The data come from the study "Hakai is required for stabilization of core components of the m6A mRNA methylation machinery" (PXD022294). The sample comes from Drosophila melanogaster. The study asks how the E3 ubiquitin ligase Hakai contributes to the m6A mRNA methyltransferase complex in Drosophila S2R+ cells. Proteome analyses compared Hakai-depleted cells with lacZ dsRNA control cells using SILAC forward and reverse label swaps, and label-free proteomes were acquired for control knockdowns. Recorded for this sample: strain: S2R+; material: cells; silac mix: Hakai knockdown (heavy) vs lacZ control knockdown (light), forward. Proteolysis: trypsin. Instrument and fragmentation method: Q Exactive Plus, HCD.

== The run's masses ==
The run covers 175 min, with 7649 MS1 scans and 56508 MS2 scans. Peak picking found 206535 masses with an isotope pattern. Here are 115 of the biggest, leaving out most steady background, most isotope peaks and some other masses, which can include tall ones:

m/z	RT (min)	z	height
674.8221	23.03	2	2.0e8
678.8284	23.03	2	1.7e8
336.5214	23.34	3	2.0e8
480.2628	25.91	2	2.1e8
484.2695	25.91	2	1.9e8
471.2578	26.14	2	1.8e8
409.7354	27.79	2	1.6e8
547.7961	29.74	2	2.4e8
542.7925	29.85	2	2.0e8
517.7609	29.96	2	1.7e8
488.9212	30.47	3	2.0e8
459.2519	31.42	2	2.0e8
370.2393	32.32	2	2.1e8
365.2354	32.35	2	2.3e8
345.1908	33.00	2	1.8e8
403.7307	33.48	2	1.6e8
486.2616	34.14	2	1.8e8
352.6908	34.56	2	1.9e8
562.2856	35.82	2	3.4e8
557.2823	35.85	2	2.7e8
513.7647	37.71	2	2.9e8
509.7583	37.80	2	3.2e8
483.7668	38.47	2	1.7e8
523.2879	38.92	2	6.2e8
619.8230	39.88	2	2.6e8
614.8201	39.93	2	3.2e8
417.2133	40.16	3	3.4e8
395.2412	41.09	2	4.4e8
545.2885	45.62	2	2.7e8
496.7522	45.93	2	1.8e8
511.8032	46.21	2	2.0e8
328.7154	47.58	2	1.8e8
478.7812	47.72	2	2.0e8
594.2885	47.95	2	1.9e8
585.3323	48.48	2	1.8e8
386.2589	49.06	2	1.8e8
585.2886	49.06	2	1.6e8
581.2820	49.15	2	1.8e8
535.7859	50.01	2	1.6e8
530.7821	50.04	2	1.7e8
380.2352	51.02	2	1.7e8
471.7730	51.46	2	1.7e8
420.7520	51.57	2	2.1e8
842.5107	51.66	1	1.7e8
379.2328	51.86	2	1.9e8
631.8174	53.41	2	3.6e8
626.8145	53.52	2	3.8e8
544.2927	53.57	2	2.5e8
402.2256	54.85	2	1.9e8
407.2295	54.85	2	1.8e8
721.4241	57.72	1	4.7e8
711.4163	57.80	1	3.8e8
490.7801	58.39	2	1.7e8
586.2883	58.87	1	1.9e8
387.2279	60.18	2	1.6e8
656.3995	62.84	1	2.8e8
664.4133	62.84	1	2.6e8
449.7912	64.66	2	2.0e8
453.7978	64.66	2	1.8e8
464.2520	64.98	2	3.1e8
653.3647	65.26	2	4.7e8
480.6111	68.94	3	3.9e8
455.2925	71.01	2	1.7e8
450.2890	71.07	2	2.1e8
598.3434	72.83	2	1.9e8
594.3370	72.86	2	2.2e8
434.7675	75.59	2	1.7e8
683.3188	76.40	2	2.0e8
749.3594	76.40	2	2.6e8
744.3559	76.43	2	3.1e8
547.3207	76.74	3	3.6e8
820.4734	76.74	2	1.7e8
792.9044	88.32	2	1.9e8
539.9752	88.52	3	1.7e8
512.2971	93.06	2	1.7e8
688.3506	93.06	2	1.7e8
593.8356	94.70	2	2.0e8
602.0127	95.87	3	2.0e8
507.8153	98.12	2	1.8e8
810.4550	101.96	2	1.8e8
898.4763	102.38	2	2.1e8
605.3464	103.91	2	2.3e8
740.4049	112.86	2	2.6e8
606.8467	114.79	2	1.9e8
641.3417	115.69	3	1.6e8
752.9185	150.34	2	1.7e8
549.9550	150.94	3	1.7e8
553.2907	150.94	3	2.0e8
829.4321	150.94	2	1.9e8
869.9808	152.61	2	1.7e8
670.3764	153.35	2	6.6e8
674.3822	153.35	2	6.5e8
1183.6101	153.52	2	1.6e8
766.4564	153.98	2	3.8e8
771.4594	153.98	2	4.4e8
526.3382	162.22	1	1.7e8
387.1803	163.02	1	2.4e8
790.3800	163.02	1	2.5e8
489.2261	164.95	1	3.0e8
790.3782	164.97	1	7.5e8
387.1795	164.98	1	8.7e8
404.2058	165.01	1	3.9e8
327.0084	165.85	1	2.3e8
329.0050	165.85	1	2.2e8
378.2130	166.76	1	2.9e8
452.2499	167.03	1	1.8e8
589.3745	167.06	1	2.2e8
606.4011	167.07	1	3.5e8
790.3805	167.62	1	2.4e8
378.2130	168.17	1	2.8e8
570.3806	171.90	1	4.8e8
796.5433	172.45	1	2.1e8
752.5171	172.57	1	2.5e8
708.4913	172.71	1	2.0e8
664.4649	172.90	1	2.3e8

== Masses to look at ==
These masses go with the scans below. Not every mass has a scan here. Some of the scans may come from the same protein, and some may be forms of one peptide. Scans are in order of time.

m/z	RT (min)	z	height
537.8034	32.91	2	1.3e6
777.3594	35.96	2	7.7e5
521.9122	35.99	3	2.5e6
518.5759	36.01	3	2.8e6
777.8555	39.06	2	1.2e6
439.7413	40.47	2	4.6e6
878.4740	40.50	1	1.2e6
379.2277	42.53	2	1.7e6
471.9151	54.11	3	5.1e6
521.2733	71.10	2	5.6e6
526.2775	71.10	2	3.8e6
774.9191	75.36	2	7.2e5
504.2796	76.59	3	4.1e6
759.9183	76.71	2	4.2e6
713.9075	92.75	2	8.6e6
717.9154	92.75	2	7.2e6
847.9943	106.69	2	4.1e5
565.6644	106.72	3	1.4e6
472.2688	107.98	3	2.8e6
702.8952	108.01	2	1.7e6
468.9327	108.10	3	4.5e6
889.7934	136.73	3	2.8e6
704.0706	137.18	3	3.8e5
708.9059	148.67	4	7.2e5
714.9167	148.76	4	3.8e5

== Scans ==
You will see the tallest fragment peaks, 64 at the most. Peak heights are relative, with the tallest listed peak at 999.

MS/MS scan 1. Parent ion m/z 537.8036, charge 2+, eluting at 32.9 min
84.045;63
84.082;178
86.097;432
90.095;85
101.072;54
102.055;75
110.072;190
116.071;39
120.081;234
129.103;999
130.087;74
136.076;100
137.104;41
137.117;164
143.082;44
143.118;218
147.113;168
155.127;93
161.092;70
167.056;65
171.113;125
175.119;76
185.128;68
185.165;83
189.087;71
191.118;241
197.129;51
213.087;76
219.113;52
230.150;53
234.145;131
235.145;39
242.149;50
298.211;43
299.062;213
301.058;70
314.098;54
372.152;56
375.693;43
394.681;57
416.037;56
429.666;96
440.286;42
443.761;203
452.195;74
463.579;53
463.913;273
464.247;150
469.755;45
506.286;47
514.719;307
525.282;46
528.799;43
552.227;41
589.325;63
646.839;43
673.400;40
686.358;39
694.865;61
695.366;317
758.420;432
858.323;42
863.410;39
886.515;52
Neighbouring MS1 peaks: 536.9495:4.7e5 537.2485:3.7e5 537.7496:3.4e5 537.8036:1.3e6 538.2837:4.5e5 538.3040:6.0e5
Peaks accounted for: 147.113 [y1] | 234.145 [y2] | 758.420 [y6] | 886.515 [y7] | 443.761 [y7(2+)] | 189.087 [b2] | 129.103 [y1-18] | 130.087 [y1-17] | 161.092 [a2] | 528.799 [precursor-18(2+)] | 525.282 [internal PQWL] | 84.045 [Q-17 immonium] | 84.082 [K-17 immonium] | 86.097 [L/I immonium] | 101.072 [Q immonium]
Ranking:
* STKPQWLSK	confident

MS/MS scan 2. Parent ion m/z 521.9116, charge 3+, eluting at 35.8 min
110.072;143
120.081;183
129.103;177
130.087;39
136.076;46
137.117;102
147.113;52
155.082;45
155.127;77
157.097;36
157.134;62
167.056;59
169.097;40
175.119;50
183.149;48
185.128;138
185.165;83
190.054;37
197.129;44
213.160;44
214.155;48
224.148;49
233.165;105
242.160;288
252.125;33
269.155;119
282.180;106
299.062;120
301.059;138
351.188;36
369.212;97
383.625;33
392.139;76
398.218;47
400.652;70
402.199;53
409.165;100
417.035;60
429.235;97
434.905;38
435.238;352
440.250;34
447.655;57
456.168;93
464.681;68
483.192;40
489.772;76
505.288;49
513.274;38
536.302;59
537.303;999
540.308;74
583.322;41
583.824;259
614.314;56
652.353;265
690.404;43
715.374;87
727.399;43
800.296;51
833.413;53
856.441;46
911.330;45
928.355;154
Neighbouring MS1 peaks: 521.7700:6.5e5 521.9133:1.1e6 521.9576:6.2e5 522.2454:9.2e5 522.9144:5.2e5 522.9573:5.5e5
Peaks accounted for: 185.128 [y1] | 369.212 [y3] | 440.250 [y4] | 537.303 [y5] | 269.155 [y5(2+)] | 800.296 [b7] | 400.652 [b7(2+)] | 928.355 [b8] | 464.681 [b8(2+)] | 392.139 [b7-17(2+)] | 911.330 [b8-17] | 456.168 [b8-17(2+)] | 110.072 [H immonium] | 120.081 [F immonium]
Ranking:
* GFDHDNNQVPAPSR[+10.0083]	fairly confident

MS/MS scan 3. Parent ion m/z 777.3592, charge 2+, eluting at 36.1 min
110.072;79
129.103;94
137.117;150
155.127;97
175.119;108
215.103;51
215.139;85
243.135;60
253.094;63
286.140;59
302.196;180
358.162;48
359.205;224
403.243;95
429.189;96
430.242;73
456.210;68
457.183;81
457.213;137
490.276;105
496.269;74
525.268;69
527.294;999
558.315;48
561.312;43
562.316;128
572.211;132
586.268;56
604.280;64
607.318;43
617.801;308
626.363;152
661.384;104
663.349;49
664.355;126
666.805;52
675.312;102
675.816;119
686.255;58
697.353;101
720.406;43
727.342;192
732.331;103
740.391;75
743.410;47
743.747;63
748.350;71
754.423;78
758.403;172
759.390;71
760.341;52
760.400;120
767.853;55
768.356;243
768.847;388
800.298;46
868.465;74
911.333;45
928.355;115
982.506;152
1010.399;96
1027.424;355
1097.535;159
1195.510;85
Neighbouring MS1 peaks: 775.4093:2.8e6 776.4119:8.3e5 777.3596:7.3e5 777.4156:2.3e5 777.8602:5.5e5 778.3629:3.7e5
Against scan 2, the neutral mass is about 10.01 Da lighter. Shared peaks include that scan's b7 and b8. Moved by the same mass: scan 2's y1 to 175.119, y3 to 359.205, y4 to 430.242, y5 to 527.294.
Peaks accounted for: 175.119 [y1] | 359.205 [y3] | 430.242 [y4] | 527.294 [y5] | 626.363 [y6] | 754.423 [y7] | 868.465 [y8] | 982.506 [y9] | 1097.535 [y10] | 617.801 [y11(2+)] | 675.312 [y12(2+)] | 457.183 [b4] | 572.211 [b5] | 686.255 [b6] | 800.298 [b7] | 928.355 [b8] | 1027.424 [b9] | 1195.510 [b11] | 666.805 [y12-17(2+)] | 911.333 [b8-17] | 1010.399 [b9-17] | 429.189 [a4] | 768.356 [precursor-18(2+)] | 768.847 [precursor-17(2+)] | 253.094 [internal DH] | 110.072 [H immonium] | 675.816 [y12(2+) isotope]
Ranking:
* GFDHDNNQVPAPSR	confident

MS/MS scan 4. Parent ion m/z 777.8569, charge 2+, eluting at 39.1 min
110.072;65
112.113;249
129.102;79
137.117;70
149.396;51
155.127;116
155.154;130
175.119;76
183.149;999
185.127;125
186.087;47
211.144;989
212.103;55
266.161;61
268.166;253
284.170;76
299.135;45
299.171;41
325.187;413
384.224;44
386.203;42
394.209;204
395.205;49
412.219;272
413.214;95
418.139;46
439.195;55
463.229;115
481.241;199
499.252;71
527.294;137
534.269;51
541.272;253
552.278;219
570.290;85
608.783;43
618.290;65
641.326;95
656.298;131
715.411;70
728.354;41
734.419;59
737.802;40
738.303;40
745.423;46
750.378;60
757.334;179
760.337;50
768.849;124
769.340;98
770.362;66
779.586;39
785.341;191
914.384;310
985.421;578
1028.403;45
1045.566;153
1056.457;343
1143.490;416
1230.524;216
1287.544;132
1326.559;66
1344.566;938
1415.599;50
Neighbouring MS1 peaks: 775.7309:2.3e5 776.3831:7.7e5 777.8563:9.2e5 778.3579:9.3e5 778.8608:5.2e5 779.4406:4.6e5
Peaks accounted for: nothing assigned
Ranking: unassigned

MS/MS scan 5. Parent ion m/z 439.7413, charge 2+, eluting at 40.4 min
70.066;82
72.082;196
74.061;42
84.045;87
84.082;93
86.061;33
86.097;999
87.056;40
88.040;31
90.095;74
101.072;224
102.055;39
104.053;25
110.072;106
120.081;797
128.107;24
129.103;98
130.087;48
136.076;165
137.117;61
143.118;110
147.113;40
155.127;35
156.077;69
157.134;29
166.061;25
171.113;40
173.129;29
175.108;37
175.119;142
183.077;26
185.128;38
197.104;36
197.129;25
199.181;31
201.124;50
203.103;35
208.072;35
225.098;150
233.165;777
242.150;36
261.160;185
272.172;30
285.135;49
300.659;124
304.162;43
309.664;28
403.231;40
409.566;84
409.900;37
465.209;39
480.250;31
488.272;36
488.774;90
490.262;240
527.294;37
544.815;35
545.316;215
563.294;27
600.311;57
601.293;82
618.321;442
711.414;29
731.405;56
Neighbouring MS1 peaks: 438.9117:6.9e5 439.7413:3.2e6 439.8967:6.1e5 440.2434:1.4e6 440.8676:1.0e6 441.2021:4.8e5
Peaks accounted for: 175.119 [y1] | 304.162 [y2] | 403.231 [y3] | 490.262 [y4] | 618.321 [y5] | 309.664 [y5(2+)] | 731.405 [y6] | 261.160 [b2] | 600.311 [y5-18] | 601.293 [y5-17] | 300.659 [y5-18(2+)] | 233.165 [a2] | 242.150 [internal LQ] | 72.082 [V immonium] | 84.045 [E-18 immonium] | 86.097 [L/I immonium] | 101.072 [Q immonium] | 102.055 [E immonium] | 120.081 [F immonium]
Ranking:
* FLQSVER	confident

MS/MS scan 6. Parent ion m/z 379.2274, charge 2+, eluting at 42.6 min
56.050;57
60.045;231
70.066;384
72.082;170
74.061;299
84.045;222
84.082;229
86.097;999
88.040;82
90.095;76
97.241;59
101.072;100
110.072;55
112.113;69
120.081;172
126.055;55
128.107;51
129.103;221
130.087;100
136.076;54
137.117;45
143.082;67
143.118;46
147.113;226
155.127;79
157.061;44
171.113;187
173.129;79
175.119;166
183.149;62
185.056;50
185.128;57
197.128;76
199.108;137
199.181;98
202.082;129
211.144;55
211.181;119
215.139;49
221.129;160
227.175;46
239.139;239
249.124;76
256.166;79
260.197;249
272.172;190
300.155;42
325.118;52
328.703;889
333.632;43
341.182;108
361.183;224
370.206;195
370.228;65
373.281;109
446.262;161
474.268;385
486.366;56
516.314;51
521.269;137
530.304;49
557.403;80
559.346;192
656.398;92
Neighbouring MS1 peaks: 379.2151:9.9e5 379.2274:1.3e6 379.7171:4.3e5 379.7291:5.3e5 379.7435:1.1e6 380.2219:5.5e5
Peaks accounted for: 147.113 [y1] | 260.197 [y2] | 446.262 [y4] | 559.346 [y5] | 656.398 [y6] | 328.703 [y6(2+)] | 199.108 [b2] | 129.103 [y1-18] | 130.087 [y1-17] | 74.061 [a1] | 171.113 [a2] | 183.149 [internal PL-28] | 211.144 [internal PL] | 300.155 [internal LGE] | 70.066 [P immonium] | 84.045 [E-18 immonium] | 84.082 [K-17 immonium] | 86.097 [L/I immonium]
Ranking:
* TPLGELK	fairly confident

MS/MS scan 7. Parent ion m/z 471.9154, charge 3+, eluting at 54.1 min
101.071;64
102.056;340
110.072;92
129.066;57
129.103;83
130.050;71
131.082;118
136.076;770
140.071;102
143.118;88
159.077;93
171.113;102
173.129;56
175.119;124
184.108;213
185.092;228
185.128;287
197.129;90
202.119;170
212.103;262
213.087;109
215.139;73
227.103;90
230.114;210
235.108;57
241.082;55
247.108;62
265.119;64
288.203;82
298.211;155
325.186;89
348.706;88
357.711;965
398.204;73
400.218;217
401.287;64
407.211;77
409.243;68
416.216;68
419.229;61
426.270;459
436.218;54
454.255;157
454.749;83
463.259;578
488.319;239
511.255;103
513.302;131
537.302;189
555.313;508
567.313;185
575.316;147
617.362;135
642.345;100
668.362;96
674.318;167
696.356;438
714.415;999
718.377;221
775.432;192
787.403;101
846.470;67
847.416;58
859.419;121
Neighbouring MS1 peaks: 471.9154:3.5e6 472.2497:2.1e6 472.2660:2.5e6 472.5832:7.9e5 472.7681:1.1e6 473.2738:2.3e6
Peaks accounted for: nothing assigned
Ranking: no confident match

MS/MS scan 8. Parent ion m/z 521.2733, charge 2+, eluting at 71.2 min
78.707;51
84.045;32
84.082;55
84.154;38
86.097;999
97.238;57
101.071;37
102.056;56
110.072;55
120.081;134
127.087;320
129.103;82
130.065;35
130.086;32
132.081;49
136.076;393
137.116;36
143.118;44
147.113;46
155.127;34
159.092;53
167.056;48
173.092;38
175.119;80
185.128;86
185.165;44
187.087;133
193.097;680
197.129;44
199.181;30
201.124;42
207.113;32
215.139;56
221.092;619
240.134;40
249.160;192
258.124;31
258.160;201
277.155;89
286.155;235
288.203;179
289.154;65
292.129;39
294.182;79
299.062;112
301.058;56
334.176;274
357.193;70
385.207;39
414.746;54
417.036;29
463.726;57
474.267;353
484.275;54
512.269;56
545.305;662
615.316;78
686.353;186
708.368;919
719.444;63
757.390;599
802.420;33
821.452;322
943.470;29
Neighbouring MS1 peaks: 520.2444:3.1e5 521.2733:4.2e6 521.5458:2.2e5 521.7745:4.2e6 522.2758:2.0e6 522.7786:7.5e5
Peaks accounted for: 175.119 [y1] | 288.203 [y2] | 474.267 [y4] | 545.305 [y5] | 708.368 [y6] | 821.452 [y7] | 221.092 [b2] | 334.176 [b3] | 193.097 [a2] | 512.269 [precursor-18(2+)] | 249.160 [internal YL-28] | 277.155 [internal YL] | 292.129 [internal YAG] | 84.045 [E-18 immonium] | 86.097 [L/I immonium] | 102.056 [E immonium] | 136.076 [Y immonium]
Ranking:
* GYLYAGELR	confident

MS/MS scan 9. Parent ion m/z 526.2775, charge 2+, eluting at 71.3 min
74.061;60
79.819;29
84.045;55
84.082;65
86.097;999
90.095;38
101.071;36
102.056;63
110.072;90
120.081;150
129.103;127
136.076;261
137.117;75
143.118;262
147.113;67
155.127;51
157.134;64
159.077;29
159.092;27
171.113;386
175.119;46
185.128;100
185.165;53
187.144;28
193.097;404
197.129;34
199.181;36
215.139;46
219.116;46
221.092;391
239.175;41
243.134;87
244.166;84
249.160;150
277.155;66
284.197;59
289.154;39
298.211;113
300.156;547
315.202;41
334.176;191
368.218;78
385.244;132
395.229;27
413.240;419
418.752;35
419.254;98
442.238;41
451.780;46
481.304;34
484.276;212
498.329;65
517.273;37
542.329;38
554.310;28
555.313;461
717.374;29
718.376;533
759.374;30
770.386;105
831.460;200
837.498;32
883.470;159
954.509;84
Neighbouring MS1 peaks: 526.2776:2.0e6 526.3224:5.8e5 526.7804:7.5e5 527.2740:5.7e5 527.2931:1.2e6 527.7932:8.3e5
Compared with scan 8, the neutral mass is about 10.01 Da heavier. Recurring here: that scan's b2 and b3. Moved by the same mass: that scan's y1 to 185.128, y2 to 298.211, y4 to 484.276, y5 to 555.313, y6 to 718.376.
Peaks accounted for: 185.128 [y1] | 298.211 [y2] | 484.276 [y4] | 555.313 [y5] | 718.376 [y6] | 831.460 [y7] | 221.092 [b2] | 334.176 [b3] | 193.097 [a2] | 517.273 [precursor-18(2+)] | 215.139 [internal EL-28] | 243.134 [internal EL] | 249.160 [internal YL-28] | 277.155 [internal YL] | 300.156 [internal GEL] | 84.045 [E-18 immonium] | 86.097 [L/I immonium] | 102.056 [E immonium] | 136.076 [Y immonium]
Ranking:
* GYLYAGELR[+10.0083]	confident

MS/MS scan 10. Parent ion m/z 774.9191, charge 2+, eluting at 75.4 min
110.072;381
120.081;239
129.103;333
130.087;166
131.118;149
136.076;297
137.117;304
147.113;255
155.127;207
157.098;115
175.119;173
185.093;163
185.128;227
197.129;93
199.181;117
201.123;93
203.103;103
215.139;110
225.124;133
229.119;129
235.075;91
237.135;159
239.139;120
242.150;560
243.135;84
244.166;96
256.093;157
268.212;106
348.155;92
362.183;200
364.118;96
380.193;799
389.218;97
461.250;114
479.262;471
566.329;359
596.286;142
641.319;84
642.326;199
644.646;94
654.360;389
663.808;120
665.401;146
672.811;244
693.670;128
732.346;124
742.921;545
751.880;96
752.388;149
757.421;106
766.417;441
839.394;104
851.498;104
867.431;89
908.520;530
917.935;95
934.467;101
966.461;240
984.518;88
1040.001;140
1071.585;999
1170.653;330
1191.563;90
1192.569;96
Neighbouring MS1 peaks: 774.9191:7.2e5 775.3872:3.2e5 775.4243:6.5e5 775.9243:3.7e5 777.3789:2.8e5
Peaks accounted for: nothing assigned
Ranking: no peptide assigned

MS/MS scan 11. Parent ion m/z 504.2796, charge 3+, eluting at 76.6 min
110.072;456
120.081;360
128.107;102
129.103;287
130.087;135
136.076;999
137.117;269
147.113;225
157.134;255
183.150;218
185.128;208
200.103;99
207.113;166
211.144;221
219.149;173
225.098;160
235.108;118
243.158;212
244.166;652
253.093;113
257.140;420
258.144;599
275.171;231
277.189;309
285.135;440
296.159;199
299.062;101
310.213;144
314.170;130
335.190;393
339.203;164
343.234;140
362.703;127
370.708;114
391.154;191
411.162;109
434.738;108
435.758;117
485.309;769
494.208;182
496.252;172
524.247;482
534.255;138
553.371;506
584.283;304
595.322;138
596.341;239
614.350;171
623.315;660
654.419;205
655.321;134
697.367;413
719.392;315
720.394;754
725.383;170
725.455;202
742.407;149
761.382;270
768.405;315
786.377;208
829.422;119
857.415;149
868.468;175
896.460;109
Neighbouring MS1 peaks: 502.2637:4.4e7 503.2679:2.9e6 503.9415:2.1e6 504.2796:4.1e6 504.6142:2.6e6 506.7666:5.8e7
Peaks accounted for: 147.113 [y1] | 244.166 [y2] | 343.234 [y3] | 553.371 [y5] | 277.189 [y5(2+)] | 654.419 [y6] | 725.455 [y7] | 225.098 [b2] | 411.162 [b4] | 524.247 [b5] | 623.315 [b6] | 786.377 [b7] | 857.415 [b8] | 129.103 [y1-18] | 130.087 [y1-17] | 435.758 [y8-18(2+)] | 496.252 [a5] | 595.322 [a6] | 829.422 [a8] | 310.213 [internal PIV] | 110.072 [H immonium] | 136.076 [Y immonium]
Ranking:
* SHEGLVYATPIVPK	confident

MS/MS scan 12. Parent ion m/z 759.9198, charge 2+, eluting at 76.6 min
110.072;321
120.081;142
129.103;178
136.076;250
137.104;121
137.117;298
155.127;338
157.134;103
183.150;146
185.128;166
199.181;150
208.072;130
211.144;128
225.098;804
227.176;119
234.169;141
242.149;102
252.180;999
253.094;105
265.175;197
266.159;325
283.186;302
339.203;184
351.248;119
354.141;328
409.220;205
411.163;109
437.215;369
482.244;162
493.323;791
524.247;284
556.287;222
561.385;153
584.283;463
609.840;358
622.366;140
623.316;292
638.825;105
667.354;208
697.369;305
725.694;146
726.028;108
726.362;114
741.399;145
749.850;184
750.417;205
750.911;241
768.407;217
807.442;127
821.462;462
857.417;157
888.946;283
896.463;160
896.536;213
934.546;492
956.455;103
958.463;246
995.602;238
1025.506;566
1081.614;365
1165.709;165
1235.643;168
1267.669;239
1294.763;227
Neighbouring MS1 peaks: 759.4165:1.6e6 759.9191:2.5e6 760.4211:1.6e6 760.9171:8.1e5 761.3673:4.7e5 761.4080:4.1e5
Relative to scan 11, this peptide measures about 8.01 Da heavier. Recurring here: that scan's b2, b4, b5, b6 and b8. Shifted by that mass: scan 11's y2 to 252.180, y3 to 351.248, y5 to 561.385.
Peaks accounted for: 155.127 [y1] | 252.180 [y2] | 351.248 [y3] | 561.385 [y5] | 896.536 [y8] | 995.602 [y9] | 1165.709 [y11] | 225.098 [b2] | 354.141 [b3] | 411.163 [b4] | 524.247 [b5] | 623.316 [b6] | 857.417 [b8] | 958.463 [b9] | 1267.669 [b12] | 137.117 [y1-18] | 234.169 [y2-18] | 437.215 [internal HEGL] | 110.072 [H immonium] | 136.076 [Y immonium]
Ranking:
* SHEGLVYATPIVPK[+8.0142]	fairly confident

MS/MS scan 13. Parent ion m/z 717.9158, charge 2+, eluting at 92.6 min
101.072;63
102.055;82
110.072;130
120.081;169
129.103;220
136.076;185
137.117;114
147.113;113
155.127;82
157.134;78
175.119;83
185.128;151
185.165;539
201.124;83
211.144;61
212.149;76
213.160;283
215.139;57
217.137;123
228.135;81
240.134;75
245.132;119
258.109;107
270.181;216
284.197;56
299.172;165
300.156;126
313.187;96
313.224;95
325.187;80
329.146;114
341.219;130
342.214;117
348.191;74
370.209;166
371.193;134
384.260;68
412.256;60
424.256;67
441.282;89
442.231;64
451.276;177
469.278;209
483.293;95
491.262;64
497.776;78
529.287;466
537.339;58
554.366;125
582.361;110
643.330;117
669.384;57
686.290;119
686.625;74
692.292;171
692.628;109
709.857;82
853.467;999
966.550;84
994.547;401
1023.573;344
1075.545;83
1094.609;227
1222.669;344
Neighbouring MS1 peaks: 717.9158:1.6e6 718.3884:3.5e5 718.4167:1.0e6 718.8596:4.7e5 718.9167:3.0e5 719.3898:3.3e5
Peaks accounted for: 155.127 [y1] | 212.149 [y2] | 529.287 [y5] | 643.330 [y6] | 853.467 [y8] | 966.550 [y9] | 1023.573 [y10] | 1094.609 [y11] | 1222.669 [y13] | 213.160 [b2] | 270.181 [b3] | 341.219 [b4] | 412.256 [b5] | 469.278 [b6] | 582.361 [b7] | 137.117 [y1-18] | 185.165 [a2] | 313.224 [a4] | 384.260 [a5] | 441.282 [a6] | 554.366 [a7] | 211.144 [internal LP] | 228.135 [internal LN] | 299.172 [internal VGAA] | 313.187 [internal AAGL] | 325.187 [internal PLN] | 136.076 [Y immonium]
Ranking:
* IVGAAGLPLNPGYGK[+8.0142]	confident

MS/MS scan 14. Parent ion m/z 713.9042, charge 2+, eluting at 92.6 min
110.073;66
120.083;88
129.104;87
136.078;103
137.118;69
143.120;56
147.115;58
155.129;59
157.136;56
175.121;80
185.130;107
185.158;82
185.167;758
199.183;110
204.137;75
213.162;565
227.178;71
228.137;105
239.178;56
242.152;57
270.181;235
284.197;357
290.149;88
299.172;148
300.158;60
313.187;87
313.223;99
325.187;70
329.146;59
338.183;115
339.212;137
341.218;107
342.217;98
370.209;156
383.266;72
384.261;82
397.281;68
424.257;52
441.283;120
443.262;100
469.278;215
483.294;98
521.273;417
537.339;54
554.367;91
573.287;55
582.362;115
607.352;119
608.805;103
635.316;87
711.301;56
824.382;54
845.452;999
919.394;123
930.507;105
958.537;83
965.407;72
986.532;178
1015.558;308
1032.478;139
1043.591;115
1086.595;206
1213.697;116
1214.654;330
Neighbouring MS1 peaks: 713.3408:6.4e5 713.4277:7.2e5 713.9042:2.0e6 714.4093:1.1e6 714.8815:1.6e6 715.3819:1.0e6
Compared with scan 13, the neutral mass is about 8.02 Da lighter. The peaks in common include scan 13's b2, b3, b4, b6 and b7. Moved by the same mass: that scan's y5 to 521.273, y6 to 635.316, y8 to 845.452, y9 to 958.537, y10 to 1015.558.
Peaks accounted for: 147.115 [y1] | 204.137 [y2] | 521.273 [y5] | 635.316 [y6] | 845.452 [y8] | 958.537 [y9] | 1015.558 [y10] | 1086.595 [y11] | 1214.654 [y13] | 213.162 [b2] | 270.181 [b3] | 341.218 [b4] | 469.278 [b6] | 582.362 [b7] | 129.104 [y1-18] | 1043.591 [b12-17] | 185.167 [a2] | 313.223 [a4] | 441.283 [a6] | 554.367 [a7] | 228.137 [internal LN] | 242.152 [internal AGL] | 299.172 [internal VGAA] | 313.187 [internal AAGL] | 325.187 [internal PLN] | 136.078 [Y immonium]
Ranking:
* IVGAAGLPLNPGYGK	fairly confident

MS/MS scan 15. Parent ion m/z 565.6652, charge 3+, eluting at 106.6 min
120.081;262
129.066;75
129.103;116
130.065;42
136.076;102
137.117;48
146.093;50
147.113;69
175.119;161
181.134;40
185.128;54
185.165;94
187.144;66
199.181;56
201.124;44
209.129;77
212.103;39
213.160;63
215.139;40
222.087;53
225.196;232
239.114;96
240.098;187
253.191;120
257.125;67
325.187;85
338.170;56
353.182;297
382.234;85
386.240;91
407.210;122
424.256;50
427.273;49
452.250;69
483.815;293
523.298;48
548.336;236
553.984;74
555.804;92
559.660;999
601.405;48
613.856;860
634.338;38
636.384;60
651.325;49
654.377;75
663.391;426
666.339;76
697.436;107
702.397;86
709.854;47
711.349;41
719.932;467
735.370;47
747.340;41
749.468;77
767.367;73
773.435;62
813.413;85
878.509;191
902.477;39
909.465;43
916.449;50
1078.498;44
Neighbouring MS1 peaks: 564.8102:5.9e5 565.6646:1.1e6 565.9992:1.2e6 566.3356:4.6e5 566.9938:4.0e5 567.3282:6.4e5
Peaks accounted for: 175.119 [y1] | 697.436 [y7] | 427.273 [y8(2+)] | 483.815 [y9(2+)] | 548.336 [y10(2+)] | 613.856 [y11(2+)] | 663.391 [y12(2+)] | 719.932 [y13(2+)] | 257.125 [b2] | 239.114 [b2-18] | 240.098 [b2-17] | 353.182 [b3-17] | 452.250 [b4-17] | 711.349 [b6-18] | 702.397 [b13-18(2+)] | 559.660 [precursor-18(3+)] | 185.165 [internal LV-28] | 213.160 [internal LV] | 325.187 [internal PLGG] | 424.256 [internal PLGGV]
Ranking:
* QQLVMELRPLGGVVR	confident

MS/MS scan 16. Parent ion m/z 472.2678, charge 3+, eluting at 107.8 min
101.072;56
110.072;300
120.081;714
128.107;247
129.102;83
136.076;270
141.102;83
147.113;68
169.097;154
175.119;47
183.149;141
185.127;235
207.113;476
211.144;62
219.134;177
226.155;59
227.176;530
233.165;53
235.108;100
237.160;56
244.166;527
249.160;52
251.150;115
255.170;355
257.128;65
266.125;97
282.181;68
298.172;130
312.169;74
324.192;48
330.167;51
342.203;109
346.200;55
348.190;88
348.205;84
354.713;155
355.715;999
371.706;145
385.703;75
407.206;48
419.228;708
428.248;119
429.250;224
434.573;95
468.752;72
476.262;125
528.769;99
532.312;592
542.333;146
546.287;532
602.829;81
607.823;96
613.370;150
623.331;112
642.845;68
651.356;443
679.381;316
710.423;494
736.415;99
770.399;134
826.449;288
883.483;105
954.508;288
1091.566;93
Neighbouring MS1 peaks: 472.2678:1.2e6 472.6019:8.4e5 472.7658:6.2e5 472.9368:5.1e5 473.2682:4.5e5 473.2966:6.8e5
Peaks accounted for: 185.127 [y1] | 348.190 [y2] | 419.228 [y3] | 532.312 [y4] | 679.381 [y5] | 826.449 [y6] | 954.508 [y7] | 1091.566 [y8] | 546.287 [y8(2+)] | 602.829 [y9(2+)] | 651.356 [y10(2+)] | 434.573 [y10(3+)] | 211.144 [b2] | 736.415 [b6] | 883.483 [b7] | 642.845 [y10-17(2+)] | 183.149 [a2] | 207.113 [internal AY-28] | 235.108 [internal AY] | 251.150 [internal LH] | 266.125 [internal HQ] | 348.205 [internal PLH] | 476.262 [internal PLHQ] | 623.331 [internal PLHQF] | 770.399 [internal PLHQFF] | 101.072 [Q immonium] | 110.072 [H immonium] | 120.081 [F immonium] | 136.076 [Y immonium]
Ranking:
* LPLHQFFIAYR[+10.0083]	confident

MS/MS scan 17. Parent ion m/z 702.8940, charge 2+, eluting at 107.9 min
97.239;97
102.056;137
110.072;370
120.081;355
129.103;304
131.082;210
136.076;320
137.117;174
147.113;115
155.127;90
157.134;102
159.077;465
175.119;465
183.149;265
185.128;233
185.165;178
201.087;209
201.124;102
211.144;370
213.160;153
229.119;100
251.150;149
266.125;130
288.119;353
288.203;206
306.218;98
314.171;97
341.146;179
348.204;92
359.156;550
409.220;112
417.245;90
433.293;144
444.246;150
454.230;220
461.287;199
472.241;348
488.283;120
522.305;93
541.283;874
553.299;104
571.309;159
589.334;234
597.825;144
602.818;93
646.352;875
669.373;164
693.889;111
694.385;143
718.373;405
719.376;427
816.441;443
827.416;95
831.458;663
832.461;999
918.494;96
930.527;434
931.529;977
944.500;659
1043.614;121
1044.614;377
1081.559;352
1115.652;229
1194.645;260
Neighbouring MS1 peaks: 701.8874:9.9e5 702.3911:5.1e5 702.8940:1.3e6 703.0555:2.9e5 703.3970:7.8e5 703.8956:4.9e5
Against scan 16, this peptide measures about 10.01 Da lighter. The peaks in common include that scan's b2. Moved by the same mass: that scan's y1 to 175.119, y3 to 409.220, y4 to 522.305, y5 to 669.373, y6 to 816.441.
Peaks accounted for: 175.119 [y1] | 409.220 [y3] | 522.305 [y4] | 669.373 [y5] | 816.441 [y6] | 944.500 [y7] | 1081.559 [y8] | 541.283 [y8(2+)] | 1194.645 [y9] | 597.825 [y9(2+)] | 646.352 [y10(2+)] | 211.144 [b2] | 461.287 [b4] | 306.218 [b3-18] | 183.149 [a2] | 433.293 [a4] | 693.889 [precursor-18(2+)] | 694.385 [precursor-17(2+)] | 157.134 [internal IA-28] | 185.128 [internal IA] | 251.150 [internal LH] | 266.125 [internal HQ] | 348.204 [internal PLH] | 110.072 [H immonium] | 120.081 [F immonium] | 136.076 [Y immonium]
Ranking:
* LPLHQFFIAYR	confident
Likely also present: SAEALVLETAEIR (2+), giving 159.077 [b2] | 288.119 [b3] | 288.203 [y2] | 359.156 [b4] | 417.245 [y3] | 472.241 [b5] | 488.283 [y4] | 571.309 [b6] | 589.334 [y5] | 718.373 [y6] | 831.458 [y7] | 930.527 [y8] | 1043.614 [y9]

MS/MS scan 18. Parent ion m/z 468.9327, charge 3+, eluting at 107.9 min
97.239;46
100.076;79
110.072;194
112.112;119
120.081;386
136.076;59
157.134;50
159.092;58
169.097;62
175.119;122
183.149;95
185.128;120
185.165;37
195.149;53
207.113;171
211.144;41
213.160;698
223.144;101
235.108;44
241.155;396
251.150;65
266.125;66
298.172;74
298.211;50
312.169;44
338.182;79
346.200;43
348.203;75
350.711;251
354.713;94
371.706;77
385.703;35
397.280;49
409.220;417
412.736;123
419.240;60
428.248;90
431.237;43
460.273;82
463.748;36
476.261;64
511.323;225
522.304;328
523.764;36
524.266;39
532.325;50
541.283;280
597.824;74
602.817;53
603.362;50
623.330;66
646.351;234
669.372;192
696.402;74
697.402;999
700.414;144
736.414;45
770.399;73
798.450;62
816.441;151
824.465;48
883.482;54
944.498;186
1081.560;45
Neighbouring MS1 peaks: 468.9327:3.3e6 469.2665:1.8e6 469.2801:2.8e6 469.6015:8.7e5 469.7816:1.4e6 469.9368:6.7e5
The same neutral mass as scan 17, in a different charge state and at about the same time. Shared peaks include that scan's y4, y5, y6, y7, y8, y8(2+), y9(2+) and y10(2+).
Peaks accounted for: 175.119 [y1] | 338.182 [y2] | 409.220 [y3] | 522.304 [y4] | 669.372 [y5] | 816.441 [y6] | 944.498 [y7] | 1081.560 [y8] | 541.283 [y8(2+)] | 597.824 [y9(2+)] | 646.351 [y10(2+)] | 431.237 [y10(3+)] | 211.144 [b2] | 736.414 [b6] | 883.482 [b7] | 183.149 [a2] | 348.203 [internal PLH] | 476.261 [internal PLHQ] | 623.330 [internal PLHQF] | 770.399 [internal PLHQFF] | 110.072 [H immonium] | 120.081 [F immonium] | 136.076 [Y immonium]
Ranking:
* LPLHQFFIAYR	confident

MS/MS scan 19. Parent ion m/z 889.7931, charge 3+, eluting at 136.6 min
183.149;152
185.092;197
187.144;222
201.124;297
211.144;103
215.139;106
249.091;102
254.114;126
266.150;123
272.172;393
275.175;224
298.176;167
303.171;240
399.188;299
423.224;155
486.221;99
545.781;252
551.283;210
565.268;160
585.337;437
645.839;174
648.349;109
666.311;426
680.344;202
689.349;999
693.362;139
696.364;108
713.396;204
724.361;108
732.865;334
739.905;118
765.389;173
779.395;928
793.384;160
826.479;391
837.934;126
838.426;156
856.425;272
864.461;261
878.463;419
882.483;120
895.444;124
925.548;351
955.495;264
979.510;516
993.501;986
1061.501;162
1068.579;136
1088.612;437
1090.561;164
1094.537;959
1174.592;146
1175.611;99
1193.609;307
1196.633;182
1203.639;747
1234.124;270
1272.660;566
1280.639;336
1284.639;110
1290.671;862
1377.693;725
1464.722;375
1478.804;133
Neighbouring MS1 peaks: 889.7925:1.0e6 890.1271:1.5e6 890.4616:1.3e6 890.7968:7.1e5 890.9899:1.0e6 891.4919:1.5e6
Peaks accounted for: 423.224 [y3] | 551.283 [y4] | 666.311 [y5] | 779.395 [y6] | 878.463 [y7] | 979.510 [y8] | 1094.537 [y9] | 1193.609 [y10] | 1280.639 [y11] | 1377.693 [y12] | 689.349 [y12(2+)] | 1464.722 [y13] | 732.865 [y13(2+)] | 837.934 [y15(2+)] | 1234.124 [y23(2+)] | 1284.639 [y24(2+)] | 201.124 [b2] | 765.389 [b8] | 864.461 [b9] | 993.501 [b10] | 1090.561 [b11] | 545.781 [b11(2+)] | 1203.639 [b12] | 1290.671 [b13] | 645.839 [b13(2+)] | 680.344 [y12-18(2+)] | 1272.660 [b13-18] | 183.149 [internal PI-28] | 185.092 [internal SP] | 211.144 [internal PI] | 298.176 [internal PIS] | 399.188 [internal PSVD]
Ranking:
* VTGGIEAHVEPISPSVDTVIDQFEK	confident

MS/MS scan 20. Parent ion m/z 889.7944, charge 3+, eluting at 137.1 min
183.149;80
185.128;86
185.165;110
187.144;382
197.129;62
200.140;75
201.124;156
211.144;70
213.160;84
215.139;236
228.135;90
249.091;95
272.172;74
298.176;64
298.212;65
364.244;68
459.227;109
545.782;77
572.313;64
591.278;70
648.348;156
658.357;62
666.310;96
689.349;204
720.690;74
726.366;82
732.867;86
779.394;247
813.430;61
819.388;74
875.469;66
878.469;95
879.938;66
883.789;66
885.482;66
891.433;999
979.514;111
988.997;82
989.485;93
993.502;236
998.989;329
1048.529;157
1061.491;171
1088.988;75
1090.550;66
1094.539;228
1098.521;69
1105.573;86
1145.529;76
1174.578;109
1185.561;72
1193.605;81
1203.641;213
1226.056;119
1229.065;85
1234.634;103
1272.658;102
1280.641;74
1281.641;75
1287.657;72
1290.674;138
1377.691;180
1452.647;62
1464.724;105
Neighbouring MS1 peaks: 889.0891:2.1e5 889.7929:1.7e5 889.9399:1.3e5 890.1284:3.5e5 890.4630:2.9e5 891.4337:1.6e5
The same precursor as scan 19 and at about the same time. Recurring here: scan 19's y8, y9, y10, y11, y12, y12(2+), y13 and y13(2+).
Peaks accounted for: 666.310 [y5] | 779.394 [y6] | 878.469 [y7] | 979.514 [y8] | 1094.539 [y9] | 1193.605 [y10] | 1280.641 [y11] | 1377.691 [y12] | 689.349 [y12(2+)] | 1464.724 [y13] | 732.867 [y13(2+)] | 201.124 [b2] | 993.502 [b10] | 1090.550 [b11] | 545.782 [b11(2+)] | 1203.641 [b12] | 1290.674 [b13] | 1272.658 [b13-18] | 883.789 [precursor-18(3+)] | 228.135 [internal GGI] | 298.176 [internal PIS] | 1281.641 [y11 isotope]
Ranking:
* VTGGIEAHVEPISPSVDTVIDQFEK	confident

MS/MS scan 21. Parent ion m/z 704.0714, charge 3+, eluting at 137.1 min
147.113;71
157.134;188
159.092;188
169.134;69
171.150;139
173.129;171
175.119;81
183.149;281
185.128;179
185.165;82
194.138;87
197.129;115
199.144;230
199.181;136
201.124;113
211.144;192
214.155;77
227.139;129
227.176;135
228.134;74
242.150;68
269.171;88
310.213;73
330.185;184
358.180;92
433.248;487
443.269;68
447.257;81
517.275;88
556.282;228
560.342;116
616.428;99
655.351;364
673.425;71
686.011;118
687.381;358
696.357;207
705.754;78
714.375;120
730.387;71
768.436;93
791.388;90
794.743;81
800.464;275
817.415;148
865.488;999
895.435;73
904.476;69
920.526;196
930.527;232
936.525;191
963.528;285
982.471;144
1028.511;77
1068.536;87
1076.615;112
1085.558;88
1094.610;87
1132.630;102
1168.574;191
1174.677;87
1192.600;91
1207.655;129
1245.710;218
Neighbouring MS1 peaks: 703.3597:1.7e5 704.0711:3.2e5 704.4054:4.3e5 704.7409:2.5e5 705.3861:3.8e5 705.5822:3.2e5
Peaks accounted for: 269.171 [y2] | 556.282 [y5] | 655.351 [y6] | 768.436 [y7] | 865.488 [y8] | 433.248 [y8(2+)] | 936.525 [y9] | 194.138 [b2] | 616.428 [b6] | 1174.677 [b11] | 1245.710 [b12] | 310.213 [internal LPV] | 159.092 [W immonium]
Ranking:
* GK[+8.0142]LPVISIDGWAPIVSAENK[+8.0142]	fairly confident

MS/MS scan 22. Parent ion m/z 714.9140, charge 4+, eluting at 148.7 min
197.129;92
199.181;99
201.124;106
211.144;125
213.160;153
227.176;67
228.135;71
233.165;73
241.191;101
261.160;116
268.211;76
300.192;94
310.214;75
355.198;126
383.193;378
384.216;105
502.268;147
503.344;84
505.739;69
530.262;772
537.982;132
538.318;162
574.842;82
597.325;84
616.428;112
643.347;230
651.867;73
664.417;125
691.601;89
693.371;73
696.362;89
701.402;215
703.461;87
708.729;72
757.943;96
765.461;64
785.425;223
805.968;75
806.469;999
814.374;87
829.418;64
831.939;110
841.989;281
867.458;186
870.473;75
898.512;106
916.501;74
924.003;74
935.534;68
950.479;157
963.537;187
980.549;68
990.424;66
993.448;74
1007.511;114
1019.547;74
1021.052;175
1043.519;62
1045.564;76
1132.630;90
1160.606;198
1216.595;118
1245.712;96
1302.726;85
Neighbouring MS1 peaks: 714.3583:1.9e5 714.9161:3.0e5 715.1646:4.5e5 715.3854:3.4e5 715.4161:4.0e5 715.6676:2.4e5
Compared with scan 21, the neutral mass is about 746.43 Da heavier. Recurring here: scan 21's b6 and b12. Moved by the same mass, divided by the ion's charge: scan 21's y5 to 1302.726 (y12 here), y8(2+) to 806.469 (y15(2+) here).
Peaks accounted for: 268.211 [y2] | 664.417 [y6] | 765.461 [y7] | 1302.726 [y12] | 651.867 [y12(2+)] | 701.402 [y13(2+)] | 757.943 [y14(2+)] | 806.469 [y15(2+)] | 537.982 [y15(3+)] | 841.989 [y16(2+)] | 963.537 [y18(2+)] | 1021.052 [y19(2+)] | 503.344 [b5] | 616.428 [b6] | 703.461 [b7] | 1245.712 [b12] | 643.347 [y12-17(2+)] | 300.192 [internal VIS] | 310.214 [internal LPV] | 597.325 [internal PIVSAE] | 538.318 [y15(3+) isotope]
Ranking:
* GK[+8.0142]LPVISIDGWAPIVSAENK[+8.0142]TPLGELK[+8.0142]	confident

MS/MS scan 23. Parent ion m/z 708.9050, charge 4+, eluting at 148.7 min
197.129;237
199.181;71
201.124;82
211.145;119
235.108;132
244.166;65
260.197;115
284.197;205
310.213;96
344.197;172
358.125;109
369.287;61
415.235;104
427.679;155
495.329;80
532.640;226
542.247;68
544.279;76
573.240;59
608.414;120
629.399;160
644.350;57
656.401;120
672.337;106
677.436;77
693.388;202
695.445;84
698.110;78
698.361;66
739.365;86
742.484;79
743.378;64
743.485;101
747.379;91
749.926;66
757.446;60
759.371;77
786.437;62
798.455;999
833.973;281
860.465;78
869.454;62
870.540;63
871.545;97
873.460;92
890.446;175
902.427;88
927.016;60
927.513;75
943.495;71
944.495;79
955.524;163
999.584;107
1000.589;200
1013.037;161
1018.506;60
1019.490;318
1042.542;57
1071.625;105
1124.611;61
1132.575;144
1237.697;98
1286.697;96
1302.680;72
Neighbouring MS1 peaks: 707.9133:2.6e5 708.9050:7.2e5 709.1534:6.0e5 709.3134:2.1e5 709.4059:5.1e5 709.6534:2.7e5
Peaks accounted for: 260.197 [y2] | 656.401 [y6] | 757.446 [y7] | 999.584 [y9] | 1286.697 [y12] | 693.388 [y13(2+)] | 749.926 [y14(2+)] | 798.455 [y15(2+)] | 532.640 [y15(3+)] | 833.973 [y16(2+)] | 927.016 [y17(2+)] | 955.524 [y18(2+)] | 1013.037 [y19(2+)] | 495.329 [b5] | 608.414 [b6] | 695.445 [b7] | 1237.697 [b12] | 677.436 [b7-18] | 310.213 [internal LPV] | 927.513 [y17(2+) isotope]
Ranking:
* GKLPVISIDGWAPIVSAENKTPLGELK	confident

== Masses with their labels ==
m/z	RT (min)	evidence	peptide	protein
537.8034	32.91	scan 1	STKPQWLSK	LD41948p (Q9VPD7)
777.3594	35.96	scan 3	GFDHDNNQVPAPSR	LD41948p (Q9VPD7)
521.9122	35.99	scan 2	GFDHDNNQVPAPSR[+10.0083]	LD41948p (Q9VPD7)
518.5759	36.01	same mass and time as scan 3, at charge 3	GFDHDNNQVPAPSR	LD41948p (Q9VPD7)
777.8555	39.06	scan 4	unknown	-
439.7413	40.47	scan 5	FLQSVER	LD41948p (Q9VPD7)
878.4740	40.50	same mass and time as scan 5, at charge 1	FLQSVER	LD41948p (Q9VPD7)
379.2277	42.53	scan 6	TPLGELK	LD41948p (Q9VPD7)
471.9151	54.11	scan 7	unknown	-
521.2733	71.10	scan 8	GYLYAGELR	LD41948p (Q9VPD7)
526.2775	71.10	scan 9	GYLYAGELR[+10.0083]	LD41948p (Q9VPD7)
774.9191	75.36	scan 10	unknown	-
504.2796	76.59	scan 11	SHEGLVYATPIVPK	LD41948p (Q9VPD7)
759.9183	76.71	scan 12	SHEGLVYATPIVPK[+8.0142]	LD41948p (Q9VPD7)
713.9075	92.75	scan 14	IVGAAGLPLNPGYGK	LD41948p (Q9VPD7)
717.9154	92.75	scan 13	IVGAAGLPLNPGYGK[+8.0142]	LD41948p (Q9VPD7)
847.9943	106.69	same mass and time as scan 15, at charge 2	QQLVMELRPLGGVVR	LD41948p (Q9VPD7)
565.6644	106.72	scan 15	QQLVMELRPLGGVVR	LD41948p (Q9VPD7)
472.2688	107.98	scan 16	LPLHQFFIAYR[+10.0083]	LD41948p (Q9VPD7)
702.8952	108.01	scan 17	LPLHQFFIAYR	LD41948p (Q9VPD7)
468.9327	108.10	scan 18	LPLHQFFIAYR	LD41948p (Q9VPD7)
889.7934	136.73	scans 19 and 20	VTGGIEAHVEPISPSVDTVIDQFEK	LD41948p (Q9VPD7)
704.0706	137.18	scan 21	GK[+8.0142]LPVISIDGWAPIVSAENK[+8.0142]	LD41948p (Q9VPD7)
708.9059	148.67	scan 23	GKLPVISIDGWAPIVSAENKTPLGELK	LD41948p (Q9VPD7)
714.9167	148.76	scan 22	GK[+8.0142]LPVISIDGWAPIVSAENK[+8.0142]TPLGELK[+8.0142]	LD41948p (Q9VPD7)

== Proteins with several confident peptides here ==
- Scans 1, 2, 3, 5, 6, 8, 9, 11, 12, 13, 14, 15, 16, 17, 18, 19, 20, 21, 22 and 23: 12 peptides of LD41948p (CG5100, Q9VPD7). These scans cover residues 291-299, 348-380, 391-417, 436-449, 491-505, 543-565 and 638-662 of its 759 residues.